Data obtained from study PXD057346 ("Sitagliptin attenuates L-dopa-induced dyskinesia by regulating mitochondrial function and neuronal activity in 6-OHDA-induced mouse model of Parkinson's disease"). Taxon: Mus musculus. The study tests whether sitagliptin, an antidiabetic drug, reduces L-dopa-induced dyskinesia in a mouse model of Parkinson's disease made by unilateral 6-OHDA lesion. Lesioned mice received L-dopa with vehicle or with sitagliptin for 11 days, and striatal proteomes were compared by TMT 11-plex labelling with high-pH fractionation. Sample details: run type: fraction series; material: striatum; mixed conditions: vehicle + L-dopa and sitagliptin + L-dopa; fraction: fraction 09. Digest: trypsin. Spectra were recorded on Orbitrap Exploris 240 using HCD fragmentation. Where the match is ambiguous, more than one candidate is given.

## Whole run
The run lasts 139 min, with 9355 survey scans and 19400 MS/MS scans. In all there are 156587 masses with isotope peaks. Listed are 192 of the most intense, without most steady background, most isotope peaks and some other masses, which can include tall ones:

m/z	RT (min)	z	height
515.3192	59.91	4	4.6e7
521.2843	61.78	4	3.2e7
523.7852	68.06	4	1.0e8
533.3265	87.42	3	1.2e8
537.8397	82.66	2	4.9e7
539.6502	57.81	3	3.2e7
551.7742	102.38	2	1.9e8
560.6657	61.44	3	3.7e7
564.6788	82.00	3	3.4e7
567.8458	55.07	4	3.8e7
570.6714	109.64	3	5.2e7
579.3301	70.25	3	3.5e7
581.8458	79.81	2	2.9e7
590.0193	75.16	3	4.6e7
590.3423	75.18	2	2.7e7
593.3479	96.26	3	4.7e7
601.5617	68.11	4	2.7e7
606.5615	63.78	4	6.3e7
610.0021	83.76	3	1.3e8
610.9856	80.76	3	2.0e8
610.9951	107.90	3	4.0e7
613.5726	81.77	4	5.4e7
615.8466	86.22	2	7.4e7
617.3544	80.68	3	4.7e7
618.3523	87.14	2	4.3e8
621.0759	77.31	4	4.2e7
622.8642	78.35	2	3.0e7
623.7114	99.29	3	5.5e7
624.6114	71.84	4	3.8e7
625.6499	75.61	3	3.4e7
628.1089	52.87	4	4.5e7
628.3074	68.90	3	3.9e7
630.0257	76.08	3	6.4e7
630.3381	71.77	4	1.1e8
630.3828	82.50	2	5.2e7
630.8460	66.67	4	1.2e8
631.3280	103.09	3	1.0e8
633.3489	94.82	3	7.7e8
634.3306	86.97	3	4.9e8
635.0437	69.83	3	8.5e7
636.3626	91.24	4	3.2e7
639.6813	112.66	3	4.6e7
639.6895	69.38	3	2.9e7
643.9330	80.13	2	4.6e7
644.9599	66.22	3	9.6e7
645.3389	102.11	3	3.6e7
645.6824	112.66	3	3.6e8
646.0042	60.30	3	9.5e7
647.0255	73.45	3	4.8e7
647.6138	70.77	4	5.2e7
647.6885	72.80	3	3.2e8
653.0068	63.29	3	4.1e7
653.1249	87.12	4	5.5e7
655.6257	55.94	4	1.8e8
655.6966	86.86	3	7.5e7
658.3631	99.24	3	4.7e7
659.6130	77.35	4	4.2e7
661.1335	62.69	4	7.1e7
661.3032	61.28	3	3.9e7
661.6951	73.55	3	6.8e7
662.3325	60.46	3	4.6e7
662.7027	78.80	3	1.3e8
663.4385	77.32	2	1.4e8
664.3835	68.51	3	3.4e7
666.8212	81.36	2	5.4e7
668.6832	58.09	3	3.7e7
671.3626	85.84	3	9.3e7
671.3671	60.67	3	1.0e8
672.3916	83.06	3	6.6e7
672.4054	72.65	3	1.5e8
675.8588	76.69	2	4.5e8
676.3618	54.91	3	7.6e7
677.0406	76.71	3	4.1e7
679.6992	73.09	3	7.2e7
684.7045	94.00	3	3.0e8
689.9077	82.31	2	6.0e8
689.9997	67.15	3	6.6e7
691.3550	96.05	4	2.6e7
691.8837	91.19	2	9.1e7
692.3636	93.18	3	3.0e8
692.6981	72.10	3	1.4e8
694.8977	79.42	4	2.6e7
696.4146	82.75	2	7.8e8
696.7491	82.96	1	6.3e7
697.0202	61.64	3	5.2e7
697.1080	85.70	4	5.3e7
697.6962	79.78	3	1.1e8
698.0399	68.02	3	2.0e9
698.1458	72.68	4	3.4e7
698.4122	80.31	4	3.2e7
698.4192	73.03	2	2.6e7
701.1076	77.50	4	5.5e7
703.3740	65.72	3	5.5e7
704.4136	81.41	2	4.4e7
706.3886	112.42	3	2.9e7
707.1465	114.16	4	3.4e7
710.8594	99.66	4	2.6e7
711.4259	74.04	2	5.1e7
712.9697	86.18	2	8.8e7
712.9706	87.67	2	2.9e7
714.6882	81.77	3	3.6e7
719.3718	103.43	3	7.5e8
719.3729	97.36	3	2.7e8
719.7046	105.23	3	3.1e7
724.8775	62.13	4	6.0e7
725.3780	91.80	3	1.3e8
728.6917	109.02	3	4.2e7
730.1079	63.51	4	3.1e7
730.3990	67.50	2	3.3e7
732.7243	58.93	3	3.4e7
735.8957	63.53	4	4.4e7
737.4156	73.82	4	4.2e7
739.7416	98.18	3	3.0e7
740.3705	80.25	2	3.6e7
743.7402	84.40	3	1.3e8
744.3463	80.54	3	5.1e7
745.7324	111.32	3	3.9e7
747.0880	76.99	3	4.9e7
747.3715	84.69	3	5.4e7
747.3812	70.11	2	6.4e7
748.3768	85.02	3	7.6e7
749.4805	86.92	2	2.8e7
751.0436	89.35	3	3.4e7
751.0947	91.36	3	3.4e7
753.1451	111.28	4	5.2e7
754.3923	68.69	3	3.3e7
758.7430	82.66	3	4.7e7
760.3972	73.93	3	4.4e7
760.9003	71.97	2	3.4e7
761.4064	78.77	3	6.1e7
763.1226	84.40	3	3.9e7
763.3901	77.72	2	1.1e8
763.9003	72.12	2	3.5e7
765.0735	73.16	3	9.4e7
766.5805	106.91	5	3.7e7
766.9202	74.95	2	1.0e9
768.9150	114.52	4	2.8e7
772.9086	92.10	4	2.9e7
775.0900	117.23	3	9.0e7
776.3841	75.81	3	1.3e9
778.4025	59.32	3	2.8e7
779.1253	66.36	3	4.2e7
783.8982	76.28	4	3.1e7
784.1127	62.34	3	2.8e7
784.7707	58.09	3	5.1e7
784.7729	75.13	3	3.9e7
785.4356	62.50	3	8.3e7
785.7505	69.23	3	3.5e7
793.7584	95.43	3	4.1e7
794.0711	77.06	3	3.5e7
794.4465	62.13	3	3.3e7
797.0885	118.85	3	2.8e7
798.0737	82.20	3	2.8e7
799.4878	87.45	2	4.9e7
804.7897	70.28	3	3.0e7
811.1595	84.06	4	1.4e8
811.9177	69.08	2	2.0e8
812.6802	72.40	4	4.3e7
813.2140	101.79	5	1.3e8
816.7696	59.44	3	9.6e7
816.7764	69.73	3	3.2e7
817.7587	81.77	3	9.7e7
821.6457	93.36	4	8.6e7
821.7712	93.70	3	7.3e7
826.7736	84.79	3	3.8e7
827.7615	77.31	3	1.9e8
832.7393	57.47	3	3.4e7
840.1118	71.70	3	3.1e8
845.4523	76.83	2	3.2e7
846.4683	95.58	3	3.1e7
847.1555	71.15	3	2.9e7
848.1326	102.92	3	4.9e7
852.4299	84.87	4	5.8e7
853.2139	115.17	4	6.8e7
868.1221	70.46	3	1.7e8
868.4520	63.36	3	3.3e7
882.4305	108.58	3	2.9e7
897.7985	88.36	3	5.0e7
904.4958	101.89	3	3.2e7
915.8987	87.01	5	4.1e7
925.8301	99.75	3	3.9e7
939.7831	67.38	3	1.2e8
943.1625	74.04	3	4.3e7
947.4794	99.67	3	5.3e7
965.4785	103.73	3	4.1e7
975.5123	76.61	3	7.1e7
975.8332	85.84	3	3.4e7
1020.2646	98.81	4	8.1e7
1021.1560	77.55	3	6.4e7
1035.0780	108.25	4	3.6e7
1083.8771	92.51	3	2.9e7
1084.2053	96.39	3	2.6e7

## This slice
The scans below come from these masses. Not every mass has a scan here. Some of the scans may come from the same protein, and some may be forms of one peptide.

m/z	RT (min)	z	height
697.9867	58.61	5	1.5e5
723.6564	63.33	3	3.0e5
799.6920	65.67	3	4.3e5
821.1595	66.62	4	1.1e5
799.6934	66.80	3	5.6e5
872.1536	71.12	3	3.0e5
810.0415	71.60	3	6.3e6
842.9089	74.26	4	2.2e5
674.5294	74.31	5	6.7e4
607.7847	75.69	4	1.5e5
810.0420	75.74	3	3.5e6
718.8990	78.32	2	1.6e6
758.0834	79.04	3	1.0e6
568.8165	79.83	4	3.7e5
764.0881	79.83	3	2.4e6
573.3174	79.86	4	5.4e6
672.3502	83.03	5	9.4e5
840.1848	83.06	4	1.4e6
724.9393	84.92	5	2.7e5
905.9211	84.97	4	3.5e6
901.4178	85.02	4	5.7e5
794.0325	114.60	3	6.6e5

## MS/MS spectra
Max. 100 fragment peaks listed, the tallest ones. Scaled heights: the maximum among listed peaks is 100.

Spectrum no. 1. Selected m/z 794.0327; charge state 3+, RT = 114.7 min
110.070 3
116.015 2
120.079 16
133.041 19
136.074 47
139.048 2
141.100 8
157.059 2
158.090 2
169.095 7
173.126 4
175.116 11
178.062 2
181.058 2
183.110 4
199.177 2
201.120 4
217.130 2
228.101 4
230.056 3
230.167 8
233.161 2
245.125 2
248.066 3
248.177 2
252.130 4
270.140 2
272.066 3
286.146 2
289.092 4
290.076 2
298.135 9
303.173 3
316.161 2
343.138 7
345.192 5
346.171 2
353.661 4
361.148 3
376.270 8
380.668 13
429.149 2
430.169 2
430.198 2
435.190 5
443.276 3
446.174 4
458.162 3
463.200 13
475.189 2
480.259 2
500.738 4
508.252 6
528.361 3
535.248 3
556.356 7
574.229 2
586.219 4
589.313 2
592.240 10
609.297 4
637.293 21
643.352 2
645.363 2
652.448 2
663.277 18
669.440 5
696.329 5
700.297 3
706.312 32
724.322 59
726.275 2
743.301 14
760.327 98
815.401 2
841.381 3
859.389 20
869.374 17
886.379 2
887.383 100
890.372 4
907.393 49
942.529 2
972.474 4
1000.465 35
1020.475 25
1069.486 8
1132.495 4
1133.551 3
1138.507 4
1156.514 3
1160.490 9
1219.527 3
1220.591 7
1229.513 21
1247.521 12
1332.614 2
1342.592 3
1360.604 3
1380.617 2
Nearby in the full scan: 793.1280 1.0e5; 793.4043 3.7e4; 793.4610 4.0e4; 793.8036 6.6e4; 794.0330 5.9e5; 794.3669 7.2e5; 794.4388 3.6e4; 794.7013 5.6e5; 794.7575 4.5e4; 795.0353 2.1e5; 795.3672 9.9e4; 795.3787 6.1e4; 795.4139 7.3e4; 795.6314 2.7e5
Suggested sequence: (+229.16)-DYESYLC(+57.02)SLLFPAEC(+57.02)QR [very strong]
Explained peaks: 175.116 (y1) | 303.173 (y2) | 463.200 (y3) | 592.240 (y4) | 663.277 (y5) | 760.327 (y6) | 380.668 (y6(2+)) | 907.393 (y7) | 1020.475 (y8) | 1133.551 (y9) | 1220.591 (y10) | 1380.617 (y11) | 345.192 (b1) | 508.252 (b2) | 637.293 (b3) | 724.322 (b4) | 887.383 (b5) | 1000.465 (b6) | 1160.490 (b7) | 1247.521 (b8) | 1360.604 (b9) | 158.090 (y1-NH3) | 286.146 (y2-NH3) | 446.174 (y3-NH3) | 574.229 (y4-H2O) | 743.301 (y6-NH3) | 890.372 (y7-NH3) | 706.312 (b4-H2O) | 869.374 (b5-H2O) | 1229.513 (b8-H2O) | 1342.592 (b9-H2O) | 480.259 (a2) | 609.297 (a3) | 696.329 (a4) | 859.389 (a5) | 972.474 (a6) | 1132.495 (a7) | 1219.527 (a8) | 1332.614 (a9) | 141.100 (internal PA-CO) | 169.095 (internal PA) | 173.126 (internal SL-CO) | 183.110 (internal SL-H2O) | 201.120 (internal SL) | 217.130 (internal FP-CO) | 230.056 (internal C(+57.02)S-H2O) | 245.125 (internal FP) | 248.066 (internal C(+57.02)S) | 272.066 (internal EC(+57.02)-H2O) | 289.092 (internal C(+57.02)Q) | 290.076 (internal EC(+57.02)) | 298.135 (internal PAE) | 316.161 (internal FPA) | 343.138 (internal LC(+57.02)S-H2O) | 361.148 (internal LC(+57.02)S) | 458.162 (internal PAEC(+57.02)) | 586.219 (internal PAEC(+57.02)Q) | 120.079 (imm(F)) | 133.041 (imm(C(cam))) | 136.074 (imm(Y)) | 230.167 (tag ion)

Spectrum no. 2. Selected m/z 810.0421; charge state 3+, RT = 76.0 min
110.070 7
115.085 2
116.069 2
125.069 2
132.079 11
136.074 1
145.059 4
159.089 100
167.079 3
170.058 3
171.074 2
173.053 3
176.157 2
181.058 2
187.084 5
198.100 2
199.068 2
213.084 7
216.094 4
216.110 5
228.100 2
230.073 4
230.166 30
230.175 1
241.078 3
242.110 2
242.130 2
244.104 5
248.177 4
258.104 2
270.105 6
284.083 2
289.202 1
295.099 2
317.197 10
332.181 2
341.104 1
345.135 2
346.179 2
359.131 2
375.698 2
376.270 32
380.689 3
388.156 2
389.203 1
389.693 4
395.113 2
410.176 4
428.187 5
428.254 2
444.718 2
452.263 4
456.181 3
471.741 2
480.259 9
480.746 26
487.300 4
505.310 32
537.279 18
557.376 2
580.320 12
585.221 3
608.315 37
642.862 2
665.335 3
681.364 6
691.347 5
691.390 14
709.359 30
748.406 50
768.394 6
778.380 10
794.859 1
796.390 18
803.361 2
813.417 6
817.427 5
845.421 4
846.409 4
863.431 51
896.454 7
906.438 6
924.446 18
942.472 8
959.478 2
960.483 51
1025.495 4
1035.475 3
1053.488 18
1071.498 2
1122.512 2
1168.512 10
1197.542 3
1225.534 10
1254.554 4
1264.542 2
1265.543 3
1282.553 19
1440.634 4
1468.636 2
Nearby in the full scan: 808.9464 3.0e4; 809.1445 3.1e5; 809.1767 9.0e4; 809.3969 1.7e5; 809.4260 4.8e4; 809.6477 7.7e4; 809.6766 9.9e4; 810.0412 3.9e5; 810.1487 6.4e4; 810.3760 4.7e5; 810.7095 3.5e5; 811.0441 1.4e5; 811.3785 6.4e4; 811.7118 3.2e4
Suggested sequence: (+229.16)-SYGATSQEN(+0.98)GGWPN(+0.98)GWEK(+229.16) [very strong]
Explained peaks: 376.270 (y1) | 505.310 (y2) | 691.390 (y3) | 748.406 (y4) | 863.431 (y5) | 960.483 (y6) | 480.746 (y6(2+)) | 317.197 (b1) | 480.259 (b2) | 537.279 (b3) | 608.315 (b4) | 709.359 (b5) | 796.390 (b6) | 924.446 (b7) | 1053.488 (b8) | 1168.512 (b9) | 1225.534 (b10) | 1282.553 (b11) | 1468.636 (b12) | 487.300 (y2-H2O) | 845.421 (y5-H2O) | 846.409 (y5-NH3) | 942.472 (y6-H2O) | 471.741 (y6-H2O(2+)) | 691.347 (b5-H2O) | 778.380 (b6-H2O) | 906.438 (b7-H2O) | 1035.475 (b8-H2O) | 1264.542 (b11-H2O) | 289.202 (a1) | 452.263 (a2) | 580.320 (a4) | 681.364 (a5) | 768.394 (a6) | 896.454 (a7) | 1025.495 (a8) | 1197.542 (a10) | 1254.554 (a11) | 1440.634 (a12) | 145.059 (internal N(+0.98)G-CO) | 173.053 (internal N(+0.98)G) | 213.084 (internal PN(+0.98)) | 216.094 (internal SQ) | 216.110 (internal GW-CO) | 230.073 (internal N(+0.98)GG) | 244.104 (internal GW) | 258.104 (internal QE) | 270.105 (internal PN(+0.98)G) | 345.135 (internal SQE) | 359.131 (internal N(+0.98)GW) | 456.181 (internal GWPN(+0.98)) | 585.221 (internal PN(+0.98)GWE) | 136.074 (imm(Y)) | 159.089 (imm(W)) | 230.166 (tag ion)

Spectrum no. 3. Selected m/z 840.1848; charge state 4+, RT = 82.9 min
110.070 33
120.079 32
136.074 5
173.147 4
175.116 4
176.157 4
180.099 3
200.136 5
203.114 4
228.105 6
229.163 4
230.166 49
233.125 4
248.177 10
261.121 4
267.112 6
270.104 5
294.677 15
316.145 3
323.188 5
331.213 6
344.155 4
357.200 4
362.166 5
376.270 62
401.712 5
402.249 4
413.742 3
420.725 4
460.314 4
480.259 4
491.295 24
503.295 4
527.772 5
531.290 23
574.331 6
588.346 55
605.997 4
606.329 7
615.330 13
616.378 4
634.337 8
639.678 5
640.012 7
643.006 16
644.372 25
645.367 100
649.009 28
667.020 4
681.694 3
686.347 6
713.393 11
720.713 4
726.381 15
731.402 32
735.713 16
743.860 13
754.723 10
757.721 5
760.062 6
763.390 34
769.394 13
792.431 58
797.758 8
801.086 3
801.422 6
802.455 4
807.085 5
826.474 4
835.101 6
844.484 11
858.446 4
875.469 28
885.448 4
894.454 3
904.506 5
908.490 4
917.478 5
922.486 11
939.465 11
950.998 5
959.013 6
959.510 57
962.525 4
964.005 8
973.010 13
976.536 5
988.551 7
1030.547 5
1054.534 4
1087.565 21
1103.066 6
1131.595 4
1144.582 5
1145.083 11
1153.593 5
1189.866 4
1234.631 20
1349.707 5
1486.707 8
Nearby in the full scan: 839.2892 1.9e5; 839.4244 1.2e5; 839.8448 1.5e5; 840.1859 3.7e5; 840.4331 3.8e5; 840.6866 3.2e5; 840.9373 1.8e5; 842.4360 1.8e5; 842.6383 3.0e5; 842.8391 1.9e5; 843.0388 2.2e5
Suggested sequence: (+229.16)-TAELSLDQFHDK(+229.16)TPYTIM(+15.99)FGPDK(+229.16) [very strong]
Explained peaks: 376.270 (y1) | 491.295 (y2) | 588.346 (y3) | 294.677 (y3(2+)) | 645.367 (y4) | 323.188 (y4(2+)) | 792.431 (y5) | 939.465 (y6) | 1153.593 (y8) | 757.721 (y15(3+)) | 331.213 (b1) | 402.249 (b2) | 531.290 (b3) | 644.372 (b4) | 731.402 (b5) | 844.484 (b6) | 959.510 (b7) | 1087.565 (b8) | 1234.631 (b9) | 686.347 (b10(2+)) | 1486.707 (b11) | 743.860 (b11(2+)) | 922.486 (b12(2+)) | 615.330 (b12(3+)) | 973.010 (b13(2+)) | 649.009 (b13(3+)) | 1103.066 (b15(2+)) | 735.713 (b15(3+)) | 769.394 (b16(3+)) | 807.085 (b17(3+)) | 875.469 (y6-CH4SO) | 988.551 (y7-CH4SO) | 1349.707 (y10-CH4SO) | 713.393 (b5-H2O) | 826.474 (b6-H2O) | 964.005 (b13-H2O(2+)) | 1144.582 (b16-H2O(2+)) | 1145.083 (b16-NH3(2+)) | 503.295 (a3) | 616.378 (a4) | 233.125 (internal PY-CO) | 261.121 (internal PY) | 270.104 (internal GPD) | 316.145 (internal SLD) | 344.155 (internal TPY-H2O) | 362.166 (internal TPY) | 574.331 (internal DK(+229.16)T) | 110.070 (imm(H)) | 120.079 (imm(F)) | 136.074 (imm(Y)) | 230.166 (tag ion)

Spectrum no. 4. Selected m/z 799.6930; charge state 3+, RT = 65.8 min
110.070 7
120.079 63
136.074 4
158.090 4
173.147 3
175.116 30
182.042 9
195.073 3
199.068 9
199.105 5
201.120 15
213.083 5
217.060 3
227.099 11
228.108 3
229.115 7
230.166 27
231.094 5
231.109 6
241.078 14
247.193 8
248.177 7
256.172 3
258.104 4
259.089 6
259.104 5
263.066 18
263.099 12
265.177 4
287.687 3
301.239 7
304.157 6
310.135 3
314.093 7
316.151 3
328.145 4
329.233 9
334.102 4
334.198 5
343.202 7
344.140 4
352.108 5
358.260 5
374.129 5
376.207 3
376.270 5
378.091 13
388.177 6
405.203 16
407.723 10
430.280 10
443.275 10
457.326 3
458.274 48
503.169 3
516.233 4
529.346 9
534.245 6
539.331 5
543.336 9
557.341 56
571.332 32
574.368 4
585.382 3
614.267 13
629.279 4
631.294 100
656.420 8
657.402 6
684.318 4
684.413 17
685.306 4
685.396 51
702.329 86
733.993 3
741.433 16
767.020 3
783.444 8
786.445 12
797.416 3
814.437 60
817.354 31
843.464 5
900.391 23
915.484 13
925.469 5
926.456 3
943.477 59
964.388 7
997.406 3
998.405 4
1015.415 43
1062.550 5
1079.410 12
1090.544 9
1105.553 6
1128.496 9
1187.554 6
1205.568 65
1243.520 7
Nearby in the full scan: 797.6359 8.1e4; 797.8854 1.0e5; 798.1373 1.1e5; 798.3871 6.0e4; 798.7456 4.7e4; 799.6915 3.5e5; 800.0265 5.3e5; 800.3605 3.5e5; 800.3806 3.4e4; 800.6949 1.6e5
Suggested sequence: (+229.16)-K(+100.02)VQEEFDIDM(+15.99)DAPETER [strong]
Explained peaks: 175.116 (y1) | 304.157 (y2) | 405.203 (y3) | 534.245 (y4) | 631.294 (y5) | 316.151 (y5(2+)) | 702.329 (y6) | 817.354 (y7) | 964.388 (y8) | 1079.410 (y9) | 458.274 (b1) | 557.341 (b2) | 685.396 (b3) | 343.202 (b3(2+)) | 814.437 (b4) | 407.723 (b4(2+)) | 943.477 (b5) | 1090.544 (b6) | 1205.568 (b7) | 158.090 (y1-NH3) | 388.177 (y3-NH3) | 516.233 (y4-H2O) | 614.267 (y5-NH3) | 684.318 (y6-H2O) | 685.306 (y6-NH3) | 900.391 (y8-CH4SO) | 1015.415 (y9-CH4SO) | 1128.496 (y10-CH4SO) | 1243.520 (y11-CH4SO) | 539.331 (b2-H2O) | 334.198 (b3-H2O(2+)) | 797.416 (b4-NH3) | 925.469 (b5-H2O) | 926.456 (b5-NH3) | 1187.554 (b7-H2O) | 430.280 (a1) | 529.346 (a2) | 657.402 (a3) | 786.445 (a4) | 915.484 (a5) | 1062.550 (a6) | 199.105 (internal PE-CO) | 201.120 (internal DI-CO) | 213.083 (internal ET-H2O) | 227.099 (internal PE) | 229.115 (internal DI) | 231.094 (internal ET) | 241.078 (internal EE-H2O) | 258.104 (internal QE) | 259.089 (internal EE) | 263.066 (internal DM(+15.99)) | 263.099 (internal FD) | 310.135 (internal PET-H2O) | 328.145 (internal PET) | 334.102 (internal M(+15.99)DA) | 344.140 (internal DID) | 378.091 (internal DM(+15.99)D) | 120.079 (imm(F)) | 230.166 (tag ion)

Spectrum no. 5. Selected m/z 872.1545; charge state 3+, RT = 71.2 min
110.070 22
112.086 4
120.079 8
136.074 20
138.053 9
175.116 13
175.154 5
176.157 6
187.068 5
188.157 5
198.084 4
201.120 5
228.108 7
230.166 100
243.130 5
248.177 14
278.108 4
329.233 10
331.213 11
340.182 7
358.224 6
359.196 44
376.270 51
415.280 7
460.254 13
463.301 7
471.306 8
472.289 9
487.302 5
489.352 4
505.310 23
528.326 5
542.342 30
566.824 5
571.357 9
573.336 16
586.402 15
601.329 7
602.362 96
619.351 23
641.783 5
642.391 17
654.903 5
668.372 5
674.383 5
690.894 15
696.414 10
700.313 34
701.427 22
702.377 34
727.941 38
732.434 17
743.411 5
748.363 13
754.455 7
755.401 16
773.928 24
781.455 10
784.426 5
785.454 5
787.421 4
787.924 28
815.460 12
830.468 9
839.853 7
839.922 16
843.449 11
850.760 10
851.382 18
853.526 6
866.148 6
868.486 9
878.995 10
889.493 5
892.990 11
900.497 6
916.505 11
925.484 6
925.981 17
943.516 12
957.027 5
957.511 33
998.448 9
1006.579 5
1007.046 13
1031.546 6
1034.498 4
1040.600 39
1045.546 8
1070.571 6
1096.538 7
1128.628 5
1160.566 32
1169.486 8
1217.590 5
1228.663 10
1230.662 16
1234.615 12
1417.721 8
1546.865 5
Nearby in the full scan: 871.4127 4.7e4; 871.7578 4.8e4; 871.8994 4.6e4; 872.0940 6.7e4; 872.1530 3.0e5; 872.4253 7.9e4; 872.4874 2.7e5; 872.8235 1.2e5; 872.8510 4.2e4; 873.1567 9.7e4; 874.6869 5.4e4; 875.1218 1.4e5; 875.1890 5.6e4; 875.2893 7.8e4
Suggested sequence: (+229.16)-ETIELTEDGK(+229.16)PLEVPEK(+229.16) [very strong]
Explained peaks: 376.270 (y1) | 505.310 (y2) | 602.362 (y3) | 701.427 (y4) | 830.468 (y5) | 1040.600 (y7) | 727.941 (y9(2+)) | 785.454 (y10(2+)) | 900.497 (y12(2+)) | 1128.628 (y16(2+)) | 460.254 (b2) | 573.336 (b3) | 702.377 (b4) | 815.460 (b5) | 916.505 (b6) | 1045.546 (b7) | 1160.566 (b8) | 1217.590 (b9) | 787.924 (b10(2+)) | 892.990 (b12(2+)) | 957.511 (b13(2+)) | 1007.046 (b14(2+)) | 487.302 (y2-H2O) | 331.213 (a1) | 674.383 (a4) | 866.148 (p-H2O(3+)) | 340.182 (internal PLE) | 230.166 (tag ion)

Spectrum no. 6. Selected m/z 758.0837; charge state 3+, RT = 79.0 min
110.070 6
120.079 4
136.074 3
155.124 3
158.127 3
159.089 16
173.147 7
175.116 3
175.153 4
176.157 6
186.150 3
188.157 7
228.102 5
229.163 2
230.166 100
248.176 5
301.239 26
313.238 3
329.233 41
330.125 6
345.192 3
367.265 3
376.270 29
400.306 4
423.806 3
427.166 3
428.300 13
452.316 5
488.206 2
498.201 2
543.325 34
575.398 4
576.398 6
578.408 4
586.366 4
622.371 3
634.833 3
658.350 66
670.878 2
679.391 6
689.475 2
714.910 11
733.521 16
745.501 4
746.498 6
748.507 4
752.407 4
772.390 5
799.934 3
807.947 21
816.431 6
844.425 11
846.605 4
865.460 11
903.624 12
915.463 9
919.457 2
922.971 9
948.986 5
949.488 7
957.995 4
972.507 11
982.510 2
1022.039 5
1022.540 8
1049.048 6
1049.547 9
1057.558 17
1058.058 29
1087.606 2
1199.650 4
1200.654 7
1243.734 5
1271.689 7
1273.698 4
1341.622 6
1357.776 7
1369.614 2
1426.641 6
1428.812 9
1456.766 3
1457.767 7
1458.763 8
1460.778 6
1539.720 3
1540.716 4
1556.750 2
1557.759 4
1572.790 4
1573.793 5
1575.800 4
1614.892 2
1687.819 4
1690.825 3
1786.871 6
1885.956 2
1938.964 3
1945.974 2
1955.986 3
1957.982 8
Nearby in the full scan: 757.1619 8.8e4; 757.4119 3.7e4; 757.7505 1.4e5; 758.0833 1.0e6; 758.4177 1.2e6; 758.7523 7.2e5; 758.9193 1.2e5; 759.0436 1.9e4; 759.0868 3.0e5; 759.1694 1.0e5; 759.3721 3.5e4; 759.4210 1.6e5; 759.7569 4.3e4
Suggested sequence: (+229.16)-VVDDWAND(-18.01)GWGLK(+229.16)K(+229.16) [strong]
Explained peaks: 376.270 (y1) | 733.521 (y2) | 367.265 (y2(2+)) | 846.605 (y3) | 423.806 (y3(2+)) | 903.624 (y4) | 452.316 (y4(2+)) | 1243.734 (y7) | 622.371 (y7(2+)) | 1357.776 (y8) | 679.391 (y8(2+)) | 1428.812 (y9) | 714.910 (y9(2+)) | 1614.892 (y10) | 807.947 (y10(2+)) | 865.460 (y11(2+)) | 922.971 (y12(2+)) | 972.507 (y13(2+)) | 329.233 (b1) | 428.300 (b2) | 543.325 (b3) | 658.350 (b4) | 844.425 (b5) | 915.463 (b6) | 1369.614 (b10) | 1426.641 (b11) | 1539.720 (b12) | 948.986 (b13(2+)) | 670.878 (y8-NH3(2+)) | 301.239 (a1) | 400.306 (a2) | 816.431 (a5) | 1341.622 (a10) | 752.407 (p-NH3(3+)) | 330.125 (internal VDD) | 159.089 (imm(W)) | 230.166 (tag ion) | 949.488 (b13(2+)+i) | 1540.716 (b12+i)

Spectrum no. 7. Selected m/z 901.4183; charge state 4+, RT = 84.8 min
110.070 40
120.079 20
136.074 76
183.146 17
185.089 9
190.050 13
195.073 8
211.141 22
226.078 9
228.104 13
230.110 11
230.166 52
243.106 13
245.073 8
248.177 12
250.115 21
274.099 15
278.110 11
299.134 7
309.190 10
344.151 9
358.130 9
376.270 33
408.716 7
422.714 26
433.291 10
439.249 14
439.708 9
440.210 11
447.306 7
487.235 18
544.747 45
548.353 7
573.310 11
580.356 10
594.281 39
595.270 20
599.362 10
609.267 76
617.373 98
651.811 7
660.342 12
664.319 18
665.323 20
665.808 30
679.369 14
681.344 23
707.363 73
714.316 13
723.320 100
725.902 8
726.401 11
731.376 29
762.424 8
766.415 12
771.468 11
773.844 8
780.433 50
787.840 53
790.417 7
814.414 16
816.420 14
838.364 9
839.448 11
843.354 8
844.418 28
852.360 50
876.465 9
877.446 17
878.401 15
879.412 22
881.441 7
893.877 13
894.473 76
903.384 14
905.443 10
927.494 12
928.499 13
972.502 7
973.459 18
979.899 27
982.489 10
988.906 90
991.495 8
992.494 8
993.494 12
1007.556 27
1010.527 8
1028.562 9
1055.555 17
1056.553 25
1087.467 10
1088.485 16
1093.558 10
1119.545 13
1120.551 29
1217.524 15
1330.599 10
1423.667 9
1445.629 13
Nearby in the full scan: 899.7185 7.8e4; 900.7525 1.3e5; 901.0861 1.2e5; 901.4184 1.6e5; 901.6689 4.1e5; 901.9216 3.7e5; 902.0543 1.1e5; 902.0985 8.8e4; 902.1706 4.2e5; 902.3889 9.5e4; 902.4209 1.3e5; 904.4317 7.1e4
Suggested sequence: (+229.16)-C(+57.02)GFIHEDELDEETGDITQNYINYGTT(-18.01)K(+229.16) [weak]; alternatively (+229.16)-C(+57.02)GFIHEDELDEETGDITQNYINYGT(-18.01)TK(+229.16) [weak]
These differ only in where the modification sits.
Explained peaks for the first candidate: 376.270 (y1) | 617.373 (y4) | 309.190 (y4(2+)) | 780.433 (y5) | 894.473 (y6) | 1007.556 (y7) | 594.281 (b3) | 707.363 (b4) | 844.418 (b5) | 422.714 (b5(2+)) | 973.459 (b6) | 487.235 (b6(2+)) | 1088.485 (b7) | 544.747 (b7(2+)) | 1217.524 (b8) | 609.267 (b8(2+)) | 1330.599 (b9) | 665.808 (b9(2+)) | 1445.629 (b10) | 723.320 (b10(2+)) | 787.840 (b11(2+)) | 852.360 (b12(2+)) | 988.906 (b15(2+)) | 599.362 (y4-H2O) | 762.424 (y5-H2O) | 876.465 (y6-H2O) | 877.446 (y6-NH3) | 714.316 (b10-H2O(2+)) | 843.354 (b12-H2O(2+)) | 893.877 (b13-H2O(2+)) | 979.899 (b15-H2O(2+)) | 679.369 (a4) | 816.420 (a5) | 185.089 (internal TT(-18.01)) | 230.110 (internal TQ) | 243.106 (internal QN) | 245.073 (internal ED) | 250.115 (internal NY-CO) | 274.099 (internal TGD) | 278.110 (internal NY) | 344.151 (internal TQN) | 110.070 (imm(H)) | 120.079 (imm(F)) | 136.074 (imm(Y)) | 230.166 (tag ion)

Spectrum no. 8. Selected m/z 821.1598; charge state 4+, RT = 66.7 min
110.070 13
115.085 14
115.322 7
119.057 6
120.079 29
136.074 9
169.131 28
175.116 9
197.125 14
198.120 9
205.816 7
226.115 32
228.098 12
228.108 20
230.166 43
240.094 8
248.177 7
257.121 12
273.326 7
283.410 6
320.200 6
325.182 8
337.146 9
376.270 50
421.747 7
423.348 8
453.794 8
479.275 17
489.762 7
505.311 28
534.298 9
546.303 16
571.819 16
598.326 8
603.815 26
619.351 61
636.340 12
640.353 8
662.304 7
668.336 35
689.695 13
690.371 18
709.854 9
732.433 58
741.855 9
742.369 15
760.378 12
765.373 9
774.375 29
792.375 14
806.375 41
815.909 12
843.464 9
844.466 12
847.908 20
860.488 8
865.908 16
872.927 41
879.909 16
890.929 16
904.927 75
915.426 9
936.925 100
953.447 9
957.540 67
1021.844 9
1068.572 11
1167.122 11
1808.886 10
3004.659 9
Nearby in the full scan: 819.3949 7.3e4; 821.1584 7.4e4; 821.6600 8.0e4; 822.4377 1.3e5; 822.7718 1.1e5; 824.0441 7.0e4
Suggested sequence: (+229.16)-DM(+15.99)EK(+229.16)LDEM(+15.99)EFNPVQQPQLNEK(+229.16) [very strong]
Explained peaks: 376.270 (y1) | 505.311 (y2) | 619.351 (y3) | 732.433 (y4) | 860.488 (y5) | 957.540 (y6) | 479.275 (y6(2+)) | 489.762 (b4(2+)) | 546.303 (b5(2+)) | 603.815 (b6(2+)) | 668.336 (b7(2+)) | 741.855 (b8(2+)) | 806.375 (b9(2+)) | 879.909 (b10(2+)) | 936.925 (b11(2+)) | 843.464 (y5-NH3) | 421.747 (y5-H2O(2+)) | 1068.572 (y7-NH3) | 534.298 (y7-H2O(2+)) | 598.326 (y8-H2O(2+)) | 169.131 (internal PV-CO) | 197.125 (internal PV) | 198.120 (internal QP-CO) | 226.115 (internal QP) | 257.121 (internal QQ) | 325.182 (internal PVQ) | 120.079 (imm(F)) | 230.166 (tag ion)

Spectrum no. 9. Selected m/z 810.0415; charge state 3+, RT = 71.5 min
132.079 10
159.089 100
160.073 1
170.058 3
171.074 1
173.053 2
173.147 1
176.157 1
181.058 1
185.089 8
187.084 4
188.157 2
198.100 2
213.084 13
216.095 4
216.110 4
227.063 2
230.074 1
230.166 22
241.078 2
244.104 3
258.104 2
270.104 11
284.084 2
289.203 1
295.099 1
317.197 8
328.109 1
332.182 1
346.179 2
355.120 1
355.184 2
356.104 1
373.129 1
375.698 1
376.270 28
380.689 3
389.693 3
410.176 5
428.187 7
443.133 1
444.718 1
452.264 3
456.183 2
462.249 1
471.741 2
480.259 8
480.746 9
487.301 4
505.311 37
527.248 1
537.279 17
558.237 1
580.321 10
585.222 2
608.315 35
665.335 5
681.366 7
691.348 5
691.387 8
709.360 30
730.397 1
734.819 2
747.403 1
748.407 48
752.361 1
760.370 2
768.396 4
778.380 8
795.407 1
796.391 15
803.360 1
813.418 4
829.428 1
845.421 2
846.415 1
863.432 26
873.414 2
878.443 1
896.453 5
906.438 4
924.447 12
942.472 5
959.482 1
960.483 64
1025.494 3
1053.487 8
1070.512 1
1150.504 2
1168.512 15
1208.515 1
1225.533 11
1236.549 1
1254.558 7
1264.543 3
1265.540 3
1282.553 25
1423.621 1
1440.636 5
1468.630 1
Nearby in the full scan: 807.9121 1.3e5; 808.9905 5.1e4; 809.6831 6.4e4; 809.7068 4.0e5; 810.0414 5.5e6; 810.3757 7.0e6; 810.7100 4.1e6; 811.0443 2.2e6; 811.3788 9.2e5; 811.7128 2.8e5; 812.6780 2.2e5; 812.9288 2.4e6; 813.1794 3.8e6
Same precursor as scan 2, but 4 min earlier. Recurring here: that scan's b12, y1, y2, y3, y4, y5, y6 and y6(2+).
Suggested sequence: (+229.16)-SYGATSQEN(+0.98)GGWPN(+0.98)GWEK(+229.16) [very strong]
Explained peaks: 376.270 (y1) | 505.311 (y2) | 691.387 (y3) | 748.407 (y4) | 863.432 (y5) | 960.483 (y6) | 480.746 (y6(2+)) | 317.197 (b1) | 480.259 (b2) | 537.279 (b3) | 608.315 (b4) | 709.360 (b5) | 796.391 (b6) | 924.447 (b7) | 1053.487 (b8) | 1168.512 (b9) | 1225.533 (b10) | 1282.553 (b11) | 1468.630 (b12) | 487.301 (y2-H2O) | 730.397 (y4-H2O) | 845.421 (y5-H2O) | 942.472 (y6-H2O) | 471.741 (y6-H2O(2+)) | 462.249 (b2-H2O) | 691.348 (b5-H2O) | 778.380 (b6-H2O) | 906.438 (b7-H2O) | 1150.504 (b9-H2O) | 1208.515 (b10-NH3) | 1264.543 (b11-H2O) | 289.203 (a1) | 452.264 (a2) | 580.321 (a4) | 681.366 (a5) | 768.396 (a6) | 896.453 (a7) | 1025.494 (a8) | 1254.558 (a11) | 1440.636 (a12) | 173.053 (internal N(+0.98)G) | 185.089 (internal PN(+0.98)-CO) | 213.084 (internal PN(+0.98)) | 216.095 (internal SQ) | 216.110 (internal GW-CO) | 230.074 (internal N(+0.98)GG) | 244.104 (internal GW) | 258.104 (internal QE) | 270.104 (internal PN(+0.98)G) | 355.120 (internal QEN(+0.98)-H2O) | 373.129 (internal QEN(+0.98)) | 456.183 (internal GWPN(+0.98)) | 585.222 (internal PN(+0.98)GWE) | 159.089 (imm(W)) | 230.166 (tag ion) | 1265.540 (b11-H2O+i)

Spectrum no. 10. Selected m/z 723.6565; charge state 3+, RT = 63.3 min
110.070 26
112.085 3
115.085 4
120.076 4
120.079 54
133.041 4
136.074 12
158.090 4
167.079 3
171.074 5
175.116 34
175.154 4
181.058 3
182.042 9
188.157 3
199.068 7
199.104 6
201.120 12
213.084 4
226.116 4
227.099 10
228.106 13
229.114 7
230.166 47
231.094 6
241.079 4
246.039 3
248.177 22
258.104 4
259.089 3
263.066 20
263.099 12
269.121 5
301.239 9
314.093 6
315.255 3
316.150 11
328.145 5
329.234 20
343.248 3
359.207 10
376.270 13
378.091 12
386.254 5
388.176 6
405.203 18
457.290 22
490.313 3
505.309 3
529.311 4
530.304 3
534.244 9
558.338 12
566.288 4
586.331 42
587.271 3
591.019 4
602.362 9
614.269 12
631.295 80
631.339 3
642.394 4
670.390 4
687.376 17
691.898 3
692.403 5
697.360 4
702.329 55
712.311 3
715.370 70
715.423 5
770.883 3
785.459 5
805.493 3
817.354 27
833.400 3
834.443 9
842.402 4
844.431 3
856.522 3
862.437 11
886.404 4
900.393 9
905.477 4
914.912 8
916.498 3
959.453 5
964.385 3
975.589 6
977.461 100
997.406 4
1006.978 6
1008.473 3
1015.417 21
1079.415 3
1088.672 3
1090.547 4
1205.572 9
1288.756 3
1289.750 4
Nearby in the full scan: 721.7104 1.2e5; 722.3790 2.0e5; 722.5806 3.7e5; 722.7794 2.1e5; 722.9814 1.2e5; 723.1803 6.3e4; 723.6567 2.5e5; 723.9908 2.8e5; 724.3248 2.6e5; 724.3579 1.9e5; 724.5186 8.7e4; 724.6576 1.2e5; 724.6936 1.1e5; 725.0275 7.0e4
Relative to scan 4, the neutral mass is about 228.11 Da lighter. Shared peaks include that scan's y3, y4, y5, y5(2+), y6, y7, y8 and y9. Shifted by that mass: that scan's b2 to 329.234 (b1 here), b3 to 457.290 (b2 here), b4 to 586.331 (b3 here), b5 to 715.370 (b4 here), b6 to 862.437 (b5 here).
Suggested sequence: (+229.16)-VQEEFDIDM(+15.99)DAPETER [very strong]
Explained peaks: 175.116 (y1) | 405.203 (y3) | 534.244 (y4) | 631.295 (y5) | 316.150 (y5(2+)) | 702.329 (y6) | 817.354 (y7) | 964.385 (y8) | 1079.415 (y9) | 329.234 (b1) | 457.290 (b2) | 586.331 (b3) | 715.370 (b4) | 862.437 (b5) | 977.461 (b6) | 1090.547 (b7) | 1205.572 (b8) | 158.090 (y1-NH3) | 388.176 (y3-NH3) | 614.269 (y5-NH3) | 900.393 (y8-CH4SO) | 1015.417 (y9-CH4SO) | 697.360 (b4-H2O) | 844.431 (b5-H2O) | 959.453 (b6-H2O) | 301.239 (a1) | 558.338 (a3) | 687.376 (a4) | 834.443 (a5) | 199.104 (internal PE-CO) | 201.120 (internal DI-CO) | 213.084 (internal ET-H2O) | 227.099 (internal PE) | 229.114 (internal DI) | 231.094 (internal ET) | 241.079 (internal EE-H2O) | 258.104 (internal QE) | 259.089 (internal EE) | 263.066 (internal DM(+15.99)) | 263.099 (internal FD) | 328.145 (internal PET) | 378.091 (internal DM(+15.99)D) | 112.085 (imm(R-NH3)) | 120.079 (imm(F)) | 230.166 (tag ion)

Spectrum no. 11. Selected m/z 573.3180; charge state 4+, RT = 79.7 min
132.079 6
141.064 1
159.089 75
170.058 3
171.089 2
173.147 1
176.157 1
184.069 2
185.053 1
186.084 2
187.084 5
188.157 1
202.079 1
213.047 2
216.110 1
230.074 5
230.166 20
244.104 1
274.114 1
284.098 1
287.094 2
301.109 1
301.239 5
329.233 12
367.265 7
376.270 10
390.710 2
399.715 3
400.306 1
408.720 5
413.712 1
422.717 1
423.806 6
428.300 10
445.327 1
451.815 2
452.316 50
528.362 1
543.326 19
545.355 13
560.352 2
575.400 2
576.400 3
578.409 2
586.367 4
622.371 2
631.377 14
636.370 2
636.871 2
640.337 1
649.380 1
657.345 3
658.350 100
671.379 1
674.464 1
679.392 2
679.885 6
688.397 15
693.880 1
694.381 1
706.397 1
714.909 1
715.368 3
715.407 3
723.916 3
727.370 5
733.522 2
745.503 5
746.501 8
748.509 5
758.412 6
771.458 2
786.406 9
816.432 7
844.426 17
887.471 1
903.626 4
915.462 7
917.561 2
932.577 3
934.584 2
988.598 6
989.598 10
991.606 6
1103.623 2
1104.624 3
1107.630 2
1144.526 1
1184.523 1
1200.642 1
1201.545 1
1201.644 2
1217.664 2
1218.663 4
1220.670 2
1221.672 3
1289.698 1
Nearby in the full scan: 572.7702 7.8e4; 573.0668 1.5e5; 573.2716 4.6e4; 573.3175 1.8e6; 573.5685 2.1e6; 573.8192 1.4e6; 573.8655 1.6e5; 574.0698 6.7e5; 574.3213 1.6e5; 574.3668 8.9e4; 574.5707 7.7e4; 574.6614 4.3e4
Relative to scan 6, this peptide measures about 18.01 Da heavier. Recurring here: scan 6's b5, b6, y1, y2, y2(2+), y3(2+), y4 and y4(2+). Shifted by that mass, divided by the ion's charge: that scan's y7(2+) to 631.377, y8(2+) to 688.397, y9(2+) to 723.916.
Suggested sequence: (+229.16)-VVDDWANDGWGLK(+229.16)K(+229.16) [very strong]
Explained peaks: 376.270 (y1) | 733.522 (y2) | 367.265 (y2(2+)) | 423.806 (y3(2+)) | 903.626 (y4) | 452.316 (y4(2+)) | 545.355 (y5(2+)) | 631.377 (y7(2+)) | 688.397 (y8(2+)) | 723.916 (y9(2+)) | 329.233 (b1) | 428.300 (b2) | 543.326 (b3) | 658.350 (b4) | 844.426 (b5) | 915.462 (b6) | 1144.526 (b8) | 1201.545 (b9) | 622.371 (y7-H2O(2+)) | 679.392 (y8-H2O(2+)) | 679.885 (y8-NH3(2+)) | 714.909 (y9-H2O(2+)) | 715.407 (y9-NH3(2+)) | 640.337 (b4-H2O) | 1184.523 (b9-NH3) | 301.239 (a1) | 400.306 (a2) | 816.432 (a5) | 887.471 (a6) | 186.084 (internal AN) | 202.079 (internal ND-CO) | 216.110 (internal GW-CO) | 230.074 (internal ND) | 244.104 (internal GW) | 287.094 (internal NDG) | 301.109 (internal AND) | 528.362 (internal GLK(+229.16)) | 159.089 (imm(W)) | 230.166 (tag ion)

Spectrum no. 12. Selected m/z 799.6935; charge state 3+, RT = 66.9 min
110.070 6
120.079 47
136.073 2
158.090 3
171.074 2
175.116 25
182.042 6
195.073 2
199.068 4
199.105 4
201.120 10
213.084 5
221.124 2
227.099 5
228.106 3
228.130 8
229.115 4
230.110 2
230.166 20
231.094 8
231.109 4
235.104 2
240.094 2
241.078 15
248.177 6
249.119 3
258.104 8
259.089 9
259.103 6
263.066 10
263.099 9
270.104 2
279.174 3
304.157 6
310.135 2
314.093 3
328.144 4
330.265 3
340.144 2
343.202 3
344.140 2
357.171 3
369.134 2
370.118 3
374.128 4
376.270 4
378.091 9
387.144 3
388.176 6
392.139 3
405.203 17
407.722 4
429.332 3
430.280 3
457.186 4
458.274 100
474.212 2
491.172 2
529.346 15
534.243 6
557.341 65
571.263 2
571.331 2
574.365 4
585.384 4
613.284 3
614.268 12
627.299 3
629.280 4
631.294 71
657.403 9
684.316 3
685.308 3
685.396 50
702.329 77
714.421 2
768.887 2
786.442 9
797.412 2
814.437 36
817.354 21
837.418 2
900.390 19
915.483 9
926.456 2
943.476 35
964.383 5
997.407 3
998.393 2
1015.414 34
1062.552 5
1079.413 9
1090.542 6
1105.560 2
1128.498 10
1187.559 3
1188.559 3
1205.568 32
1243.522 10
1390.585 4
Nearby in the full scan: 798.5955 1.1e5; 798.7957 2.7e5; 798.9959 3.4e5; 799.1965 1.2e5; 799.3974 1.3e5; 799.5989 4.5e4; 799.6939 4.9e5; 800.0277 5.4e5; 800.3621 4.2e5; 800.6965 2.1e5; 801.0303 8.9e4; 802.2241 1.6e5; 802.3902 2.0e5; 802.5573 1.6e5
The same precursor as scan 4. Recurring here: that scan's y2, y3, y4, y5, y6, y7, y8 and y9.
Suggested sequence: (+229.16)-K(+100.02)VQEEFDIDM(+15.99)DAPETER [strong]
Explained peaks: 175.116 (y1) | 304.157 (y2) | 405.203 (y3) | 534.243 (y4) | 631.294 (y5) | 702.329 (y6) | 817.354 (y7) | 964.383 (y8) | 1079.413 (y9) | 458.274 (b1) | 557.341 (b2) | 279.174 (b2(2+)) | 685.396 (b3) | 343.202 (b3(2+)) | 814.437 (b4) | 407.722 (b4(2+)) | 943.476 (b5) | 1090.542 (b6) | 1205.568 (b7) | 158.090 (y1-NH3) | 388.176 (y3-NH3) | 613.284 (y5-H2O) | 614.268 (y5-NH3) | 684.316 (y6-H2O) | 685.308 (y6-NH3) | 900.390 (y8-CH4SO) | 1015.414 (y9-CH4SO) | 1128.498 (y10-CH4SO) | 1243.522 (y11-CH4SO) | 1390.585 (y12-CH4SO) | 797.412 (b4-NH3) | 926.456 (b5-NH3) | 1187.559 (b7-H2O) | 430.280 (a1) | 529.346 (a2) | 657.403 (a3) | 786.442 (a4) | 915.483 (a5) | 1062.552 (a6) | 199.105 (internal PE-CO) | 201.120 (internal DI-CO) | 213.084 (internal ET-H2O) | 227.099 (internal PE) | 228.130 (internal VQ) | 229.115 (internal DI) | 230.110 (internal QE-CO) | 231.094 (internal ET) | 235.104 (internal FD-CO) | 240.094 (internal QE-H2O) | 241.078 (internal EE-H2O) | 258.104 (internal QE) | 259.089 (internal EE) | 263.066 (internal DM(+15.99)) | 263.099 (internal FD) | 310.135 (internal PET-H2O) | 328.144 (internal PET) | 344.140 (internal DID) | 357.171 (internal VQE) | 369.134 (internal QEE-H2O) | 374.128 (internal EFD-H2O) | 378.091 (internal DM(+15.99)D) | 387.144 (internal QEE) | 392.139 (internal EFD) | 457.186 (internal PETE) | 491.172 (internal DIDM(+15.99)) | 120.079 (imm(F)) | 230.166 (tag ion) | 1188.559 (b7-H2O+i)

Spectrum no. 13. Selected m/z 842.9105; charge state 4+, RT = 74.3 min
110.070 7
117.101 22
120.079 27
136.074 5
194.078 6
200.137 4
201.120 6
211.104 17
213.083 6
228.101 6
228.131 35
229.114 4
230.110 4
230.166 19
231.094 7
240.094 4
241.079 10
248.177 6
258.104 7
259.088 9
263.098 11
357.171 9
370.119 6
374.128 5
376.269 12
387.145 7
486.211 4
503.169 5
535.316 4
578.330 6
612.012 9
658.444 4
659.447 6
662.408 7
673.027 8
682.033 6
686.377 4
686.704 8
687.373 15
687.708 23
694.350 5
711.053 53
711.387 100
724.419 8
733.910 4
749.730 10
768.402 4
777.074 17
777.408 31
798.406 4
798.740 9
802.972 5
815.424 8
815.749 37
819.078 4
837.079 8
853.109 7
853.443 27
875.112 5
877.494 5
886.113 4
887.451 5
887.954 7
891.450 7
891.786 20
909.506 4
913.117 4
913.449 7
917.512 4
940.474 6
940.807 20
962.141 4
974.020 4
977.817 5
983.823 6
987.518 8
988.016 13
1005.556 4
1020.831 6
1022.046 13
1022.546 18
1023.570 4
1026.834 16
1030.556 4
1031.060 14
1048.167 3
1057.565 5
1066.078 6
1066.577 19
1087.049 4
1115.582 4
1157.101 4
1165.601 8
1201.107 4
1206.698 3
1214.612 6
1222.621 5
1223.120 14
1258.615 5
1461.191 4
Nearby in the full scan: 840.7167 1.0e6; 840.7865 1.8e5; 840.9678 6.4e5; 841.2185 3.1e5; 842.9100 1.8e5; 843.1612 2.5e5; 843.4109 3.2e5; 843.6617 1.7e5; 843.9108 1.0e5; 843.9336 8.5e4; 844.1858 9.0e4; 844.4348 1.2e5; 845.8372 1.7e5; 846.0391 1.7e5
Suggested sequence: VQEEFDIDM(+15.99)DAPETERAAVAIQSQFRK(+229.16) [strong]
Explained peaks: 376.269 (y1) | 1206.698 (y8) | 724.419 (y11(2+)) | 535.316 (y12(3+)) | 578.330 (y13(3+)) | 917.512 (y14(2+)) | 612.012 (y14(3+)) | 1030.556 (y16(2+)) | 687.373 (y16(3+)) | 1066.078 (y17(2+)) | 711.053 (y17(3+)) | 798.406 (y19(3+)) | 228.131 (b2) | 357.171 (b3) | 486.211 (b4) | 662.408 (y3-NH3) | 877.494 (y5-NH3) | 1005.556 (y6-NH3) | 1022.046 (y16-NH3(2+)) | 1057.565 (y17-NH3(2+)) | 211.104 (b2-NH3) | 200.137 (a2) | 387.145 (internal QEE) | 120.079 (imm(F)) | 230.166 (tag ion) | 687.708 (y16(3+)+i) | 711.387 (y17(3+)+i) | 798.740 (y19(3+)+i) | 1022.546 (y16-NH3(2+)+i)

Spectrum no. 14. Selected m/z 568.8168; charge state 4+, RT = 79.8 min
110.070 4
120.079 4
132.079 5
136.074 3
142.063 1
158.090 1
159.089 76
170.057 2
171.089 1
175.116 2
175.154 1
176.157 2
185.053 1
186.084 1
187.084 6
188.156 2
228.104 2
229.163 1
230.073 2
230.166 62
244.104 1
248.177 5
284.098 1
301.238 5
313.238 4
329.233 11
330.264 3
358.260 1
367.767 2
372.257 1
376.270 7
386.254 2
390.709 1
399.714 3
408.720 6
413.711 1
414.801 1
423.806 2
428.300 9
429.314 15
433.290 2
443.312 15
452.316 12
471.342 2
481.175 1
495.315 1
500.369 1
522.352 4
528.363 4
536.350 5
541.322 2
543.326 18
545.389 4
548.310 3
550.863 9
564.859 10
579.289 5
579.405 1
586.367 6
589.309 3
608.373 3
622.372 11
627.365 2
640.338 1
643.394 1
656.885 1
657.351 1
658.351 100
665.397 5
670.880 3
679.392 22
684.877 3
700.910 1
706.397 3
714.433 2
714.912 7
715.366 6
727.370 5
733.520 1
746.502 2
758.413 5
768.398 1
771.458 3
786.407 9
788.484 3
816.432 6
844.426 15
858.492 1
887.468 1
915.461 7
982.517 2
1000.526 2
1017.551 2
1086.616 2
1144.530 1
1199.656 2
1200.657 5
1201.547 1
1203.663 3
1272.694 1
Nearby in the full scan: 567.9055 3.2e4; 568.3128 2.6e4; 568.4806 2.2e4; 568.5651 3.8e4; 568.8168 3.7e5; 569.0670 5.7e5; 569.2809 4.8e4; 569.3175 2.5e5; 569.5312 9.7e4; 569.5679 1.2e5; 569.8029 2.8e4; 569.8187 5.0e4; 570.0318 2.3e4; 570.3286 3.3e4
Suggested sequence: no reliable match

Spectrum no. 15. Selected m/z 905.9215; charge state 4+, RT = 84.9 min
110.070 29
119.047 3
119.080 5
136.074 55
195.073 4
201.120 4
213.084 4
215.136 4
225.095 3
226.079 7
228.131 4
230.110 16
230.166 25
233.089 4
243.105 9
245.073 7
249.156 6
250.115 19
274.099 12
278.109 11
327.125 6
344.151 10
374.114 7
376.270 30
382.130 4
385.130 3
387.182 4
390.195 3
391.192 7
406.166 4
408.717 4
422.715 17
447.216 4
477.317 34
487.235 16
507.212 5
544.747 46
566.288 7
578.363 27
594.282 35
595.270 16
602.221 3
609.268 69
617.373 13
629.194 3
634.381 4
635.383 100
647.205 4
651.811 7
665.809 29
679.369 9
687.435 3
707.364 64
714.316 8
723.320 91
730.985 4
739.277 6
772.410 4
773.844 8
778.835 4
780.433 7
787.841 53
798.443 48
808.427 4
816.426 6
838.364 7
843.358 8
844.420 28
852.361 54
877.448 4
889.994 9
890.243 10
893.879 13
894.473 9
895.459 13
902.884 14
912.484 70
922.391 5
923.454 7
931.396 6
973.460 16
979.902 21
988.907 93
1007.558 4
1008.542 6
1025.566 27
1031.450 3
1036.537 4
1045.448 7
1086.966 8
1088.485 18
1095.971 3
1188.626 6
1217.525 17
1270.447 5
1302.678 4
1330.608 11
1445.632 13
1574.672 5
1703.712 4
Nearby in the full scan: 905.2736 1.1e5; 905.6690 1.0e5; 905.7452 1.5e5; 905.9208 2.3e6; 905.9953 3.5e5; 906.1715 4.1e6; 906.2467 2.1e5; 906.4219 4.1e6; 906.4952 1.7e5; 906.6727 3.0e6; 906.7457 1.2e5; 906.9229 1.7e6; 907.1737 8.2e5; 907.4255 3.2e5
Suggested sequence: (+229.16)-C(+57.02)GFIHEDELDEETGDITQNYINYGTTK(+229.16) [very strong]
Explained peaks: 376.270 (y1) | 477.317 (y2) | 578.363 (y3) | 635.383 (y4) | 798.443 (y5) | 912.484 (y6) | 1025.566 (y7) | 1188.626 (y8) | 1302.678 (y9) | 390.195 (b1) | 447.216 (b2) | 594.282 (b3) | 707.364 (b4) | 844.420 (b5) | 422.715 (b5(2+)) | 973.460 (b6) | 487.235 (b6(2+)) | 1088.485 (b7) | 544.747 (b7(2+)) | 1217.525 (b8) | 609.268 (b8(2+)) | 1330.608 (b9) | 665.809 (b9(2+)) | 1445.632 (b10) | 723.320 (b10(2+)) | 1574.672 (b11) | 787.841 (b11(2+)) | 1703.712 (b12) | 852.361 (b12(2+)) | 902.884 (b13(2+)) | 931.396 (b14(2+)) | 988.907 (b15(2+)) | 1045.448 (b16(2+)) | 1095.971 (b17(2+)) | 617.373 (y4-H2O) | 780.433 (y5-H2O) | 894.473 (y6-H2O) | 895.459 (y6-NH3) | 1007.558 (y7-H2O) | 1008.542 (y7-NH3) | 714.316 (b10-H2O(2+)) | 778.835 (b11-H2O(2+)) | 843.358 (b12-H2O(2+)) | 893.879 (b13-H2O(2+)) | 922.391 (b14-H2O(2+)) | 979.902 (b15-H2O(2+)) | 1086.966 (b17-H2O(2+)) | 566.288 (a3) | 679.369 (a4) | 816.426 (a5) | 215.136 (internal IT) | 228.131 (internal IN) | 230.110 (internal TQ) | 243.105 (internal QN) | 245.073 (internal ED) | 250.115 (internal NY-CO) | 274.099 (internal TGD) | 278.109 (internal NY) | 344.151 (internal TQN) | 374.114 (internal EDE) | 382.130 (internal HED) | 387.182 (internal TGDI) | 391.192 (internal NYI) | 406.166 (internal QNY) | 507.212 (internal TQNY) | 110.070 (imm(H)) | 136.074 (imm(Y)) | 230.166 (tag ion)

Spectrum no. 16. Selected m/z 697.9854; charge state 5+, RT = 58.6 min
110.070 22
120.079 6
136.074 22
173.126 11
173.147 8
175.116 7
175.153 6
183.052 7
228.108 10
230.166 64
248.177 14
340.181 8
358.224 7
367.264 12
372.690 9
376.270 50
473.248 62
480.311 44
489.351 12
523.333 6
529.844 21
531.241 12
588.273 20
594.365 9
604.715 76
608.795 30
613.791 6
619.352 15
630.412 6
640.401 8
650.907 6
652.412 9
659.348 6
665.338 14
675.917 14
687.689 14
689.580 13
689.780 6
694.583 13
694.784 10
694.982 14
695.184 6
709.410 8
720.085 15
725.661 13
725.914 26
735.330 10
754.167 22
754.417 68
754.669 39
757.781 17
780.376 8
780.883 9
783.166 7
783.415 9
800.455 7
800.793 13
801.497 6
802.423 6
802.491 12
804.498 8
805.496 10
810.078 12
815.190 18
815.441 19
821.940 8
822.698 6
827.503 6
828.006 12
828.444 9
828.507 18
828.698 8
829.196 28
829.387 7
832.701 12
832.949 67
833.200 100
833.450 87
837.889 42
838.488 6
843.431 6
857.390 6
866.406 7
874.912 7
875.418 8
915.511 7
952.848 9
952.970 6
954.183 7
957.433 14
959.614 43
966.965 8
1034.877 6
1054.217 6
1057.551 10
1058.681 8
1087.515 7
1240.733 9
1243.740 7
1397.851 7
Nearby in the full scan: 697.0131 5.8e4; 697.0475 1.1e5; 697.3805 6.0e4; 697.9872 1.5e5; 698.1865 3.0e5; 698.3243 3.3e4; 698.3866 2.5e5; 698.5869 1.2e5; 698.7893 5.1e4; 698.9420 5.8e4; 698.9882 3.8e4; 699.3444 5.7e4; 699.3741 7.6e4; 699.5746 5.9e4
Suggested sequence: (+229.16)-QDN(+0.98)RETIELTEDGK(+229.16)PLEVPEK(+229.16)K(+229.16) [very strong]
Explained peaks: 376.270 (y1) | 367.264 (y2(2+)) | 959.614 (y4) | 480.311 (y4(2+)) | 1058.681 (y5) | 529.844 (y5(2+)) | 594.365 (y6(2+)) | 650.907 (y7(2+)) | 1397.851 (y8) | 604.715 (y10(3+)) | 800.455 (y15(3+)) | 358.224 (b1) | 473.248 (b2) | 588.273 (b3) | 372.690 (b4(2+)) | 608.795 (b8(2+)) | 665.338 (b9(2+)) | 780.376 (b11(2+)) | 837.889 (b12(2+)) | 866.406 (b13(2+)) | 810.078 (b17(3+)) | 957.433 (b6-NH3) | 857.390 (b13-H2O(2+)) | 694.583 (p-NH3(5+)) | 340.181 (internal PLE) | 659.348 (internal EDGK(+229.16)) | 230.166 (tag ion) | 694.784 (p-NH3(5+)+i) | 694.982 (p-NH3(5+)+2i) | 695.184 (p-NH3(5+)+3i) | 780.883 (b11(2+)+i) | 800.793 (y15(3+)+i)

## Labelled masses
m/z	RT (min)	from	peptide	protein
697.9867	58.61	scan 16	(+229.16)-QDN(+0.98)RETIELTEDGK(+229.16)PLEVPEK(+229.16)K(+229.16)	Slc17a6
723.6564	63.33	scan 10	(+229.16)-VQEEFDIDM(+15.99)DAPETER	Pcp4
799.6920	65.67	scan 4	(+229.16)-K(+100.02)VQEEFDIDM(+15.99)DAPETER	Pcp4
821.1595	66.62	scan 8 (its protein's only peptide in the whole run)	(+229.16)-DM(+15.99)EK(+229.16)LDEM(+15.99)EFNPVQQPQLNEK(+229.16)	Wbp11 (rests on one peptide)
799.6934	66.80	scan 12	(+229.16)-K(+100.02)VQEEFDIDM(+15.99)DAPETER	Pcp4
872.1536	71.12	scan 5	(+229.16)-ETIELTEDGK(+229.16)PLEVPEK(+229.16)	Slc17a6
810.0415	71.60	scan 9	(+229.16)-SYGATSQEN(+0.98)GGWPN(+0.98)GWEK(+229.16)	Slc17a6
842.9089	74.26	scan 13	VQEEFDIDM(+15.99)DAPETERAAVAIQSQFRK(+229.16)	Pcp4
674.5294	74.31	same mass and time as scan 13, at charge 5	VQEEFDIDM(+15.99)DAPETERAAVAIQSQFRK(+229.16)	Pcp4
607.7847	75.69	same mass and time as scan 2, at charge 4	(+229.16)-SYGATSQEN(+0.98)GGWPN(+0.98)GWEK(+229.16)	Slc17a6
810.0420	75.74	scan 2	(+229.16)-SYGATSQEN(+0.98)GGWPN(+0.98)GWEK(+229.16)	Slc17a6
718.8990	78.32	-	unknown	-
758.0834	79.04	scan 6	(+229.16)-VVDDWAND(-18.01)GWGLK(+229.16)K(+229.16)	Canx
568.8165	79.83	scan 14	unknown	-
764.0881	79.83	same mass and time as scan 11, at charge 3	(+229.16)-VVDDWANDGWGLK(+229.16)K(+229.16)	Canx
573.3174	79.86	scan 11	(+229.16)-VVDDWANDGWGLK(+229.16)K(+229.16)	Canx
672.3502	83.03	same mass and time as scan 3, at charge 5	(+229.16)-TAELSLDQFHDK(+229.16)TPYTIM(+15.99)FGPDK(+229.16)	Canx
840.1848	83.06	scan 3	(+229.16)-TAELSLDQFHDK(+229.16)TPYTIM(+15.99)FGPDK(+229.16)	Canx
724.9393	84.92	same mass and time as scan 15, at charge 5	(+229.16)-C(+57.02)GFIHEDELDEETGDITQNYINYGTTK(+229.16)	Slc17a6
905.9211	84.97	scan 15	(+229.16)-C(+57.02)GFIHEDELDEETGDITQNYINYGTTK(+229.16)	Slc17a6
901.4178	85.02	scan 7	(+229.16)-C(+57.02)GFIHEDELDEETGDITQNYINYGTT(-18.01)K(+229.16) (site uncertain)	Slc17a6
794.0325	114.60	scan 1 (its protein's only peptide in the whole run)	(+229.16)-DYESYLC(+57.02)SLLFPAEC(+57.02)QR	Ndufaf6 (rests on one peptide)

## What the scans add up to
- Scans 2, 5, 7, 9, 15 and 16: 4 peptides of Vesicular glutamate transporter 2 (Slc17a6, Q8BLE7). These scans cover residues 35-56 and 516-560 of its 582 residues.
- Scans 3, 6 and 11: 2 peptides of Calnexin (Canx, P35564). These scans cover residues 172-194 and 447-460 of its 591 residues.
- Scans 4, 10, 12 and 13: 3 peptides of Calmodulin regulator protein PCP4 (Pcp4, P63054). These scans cover residues 25-52 of its 62 residues.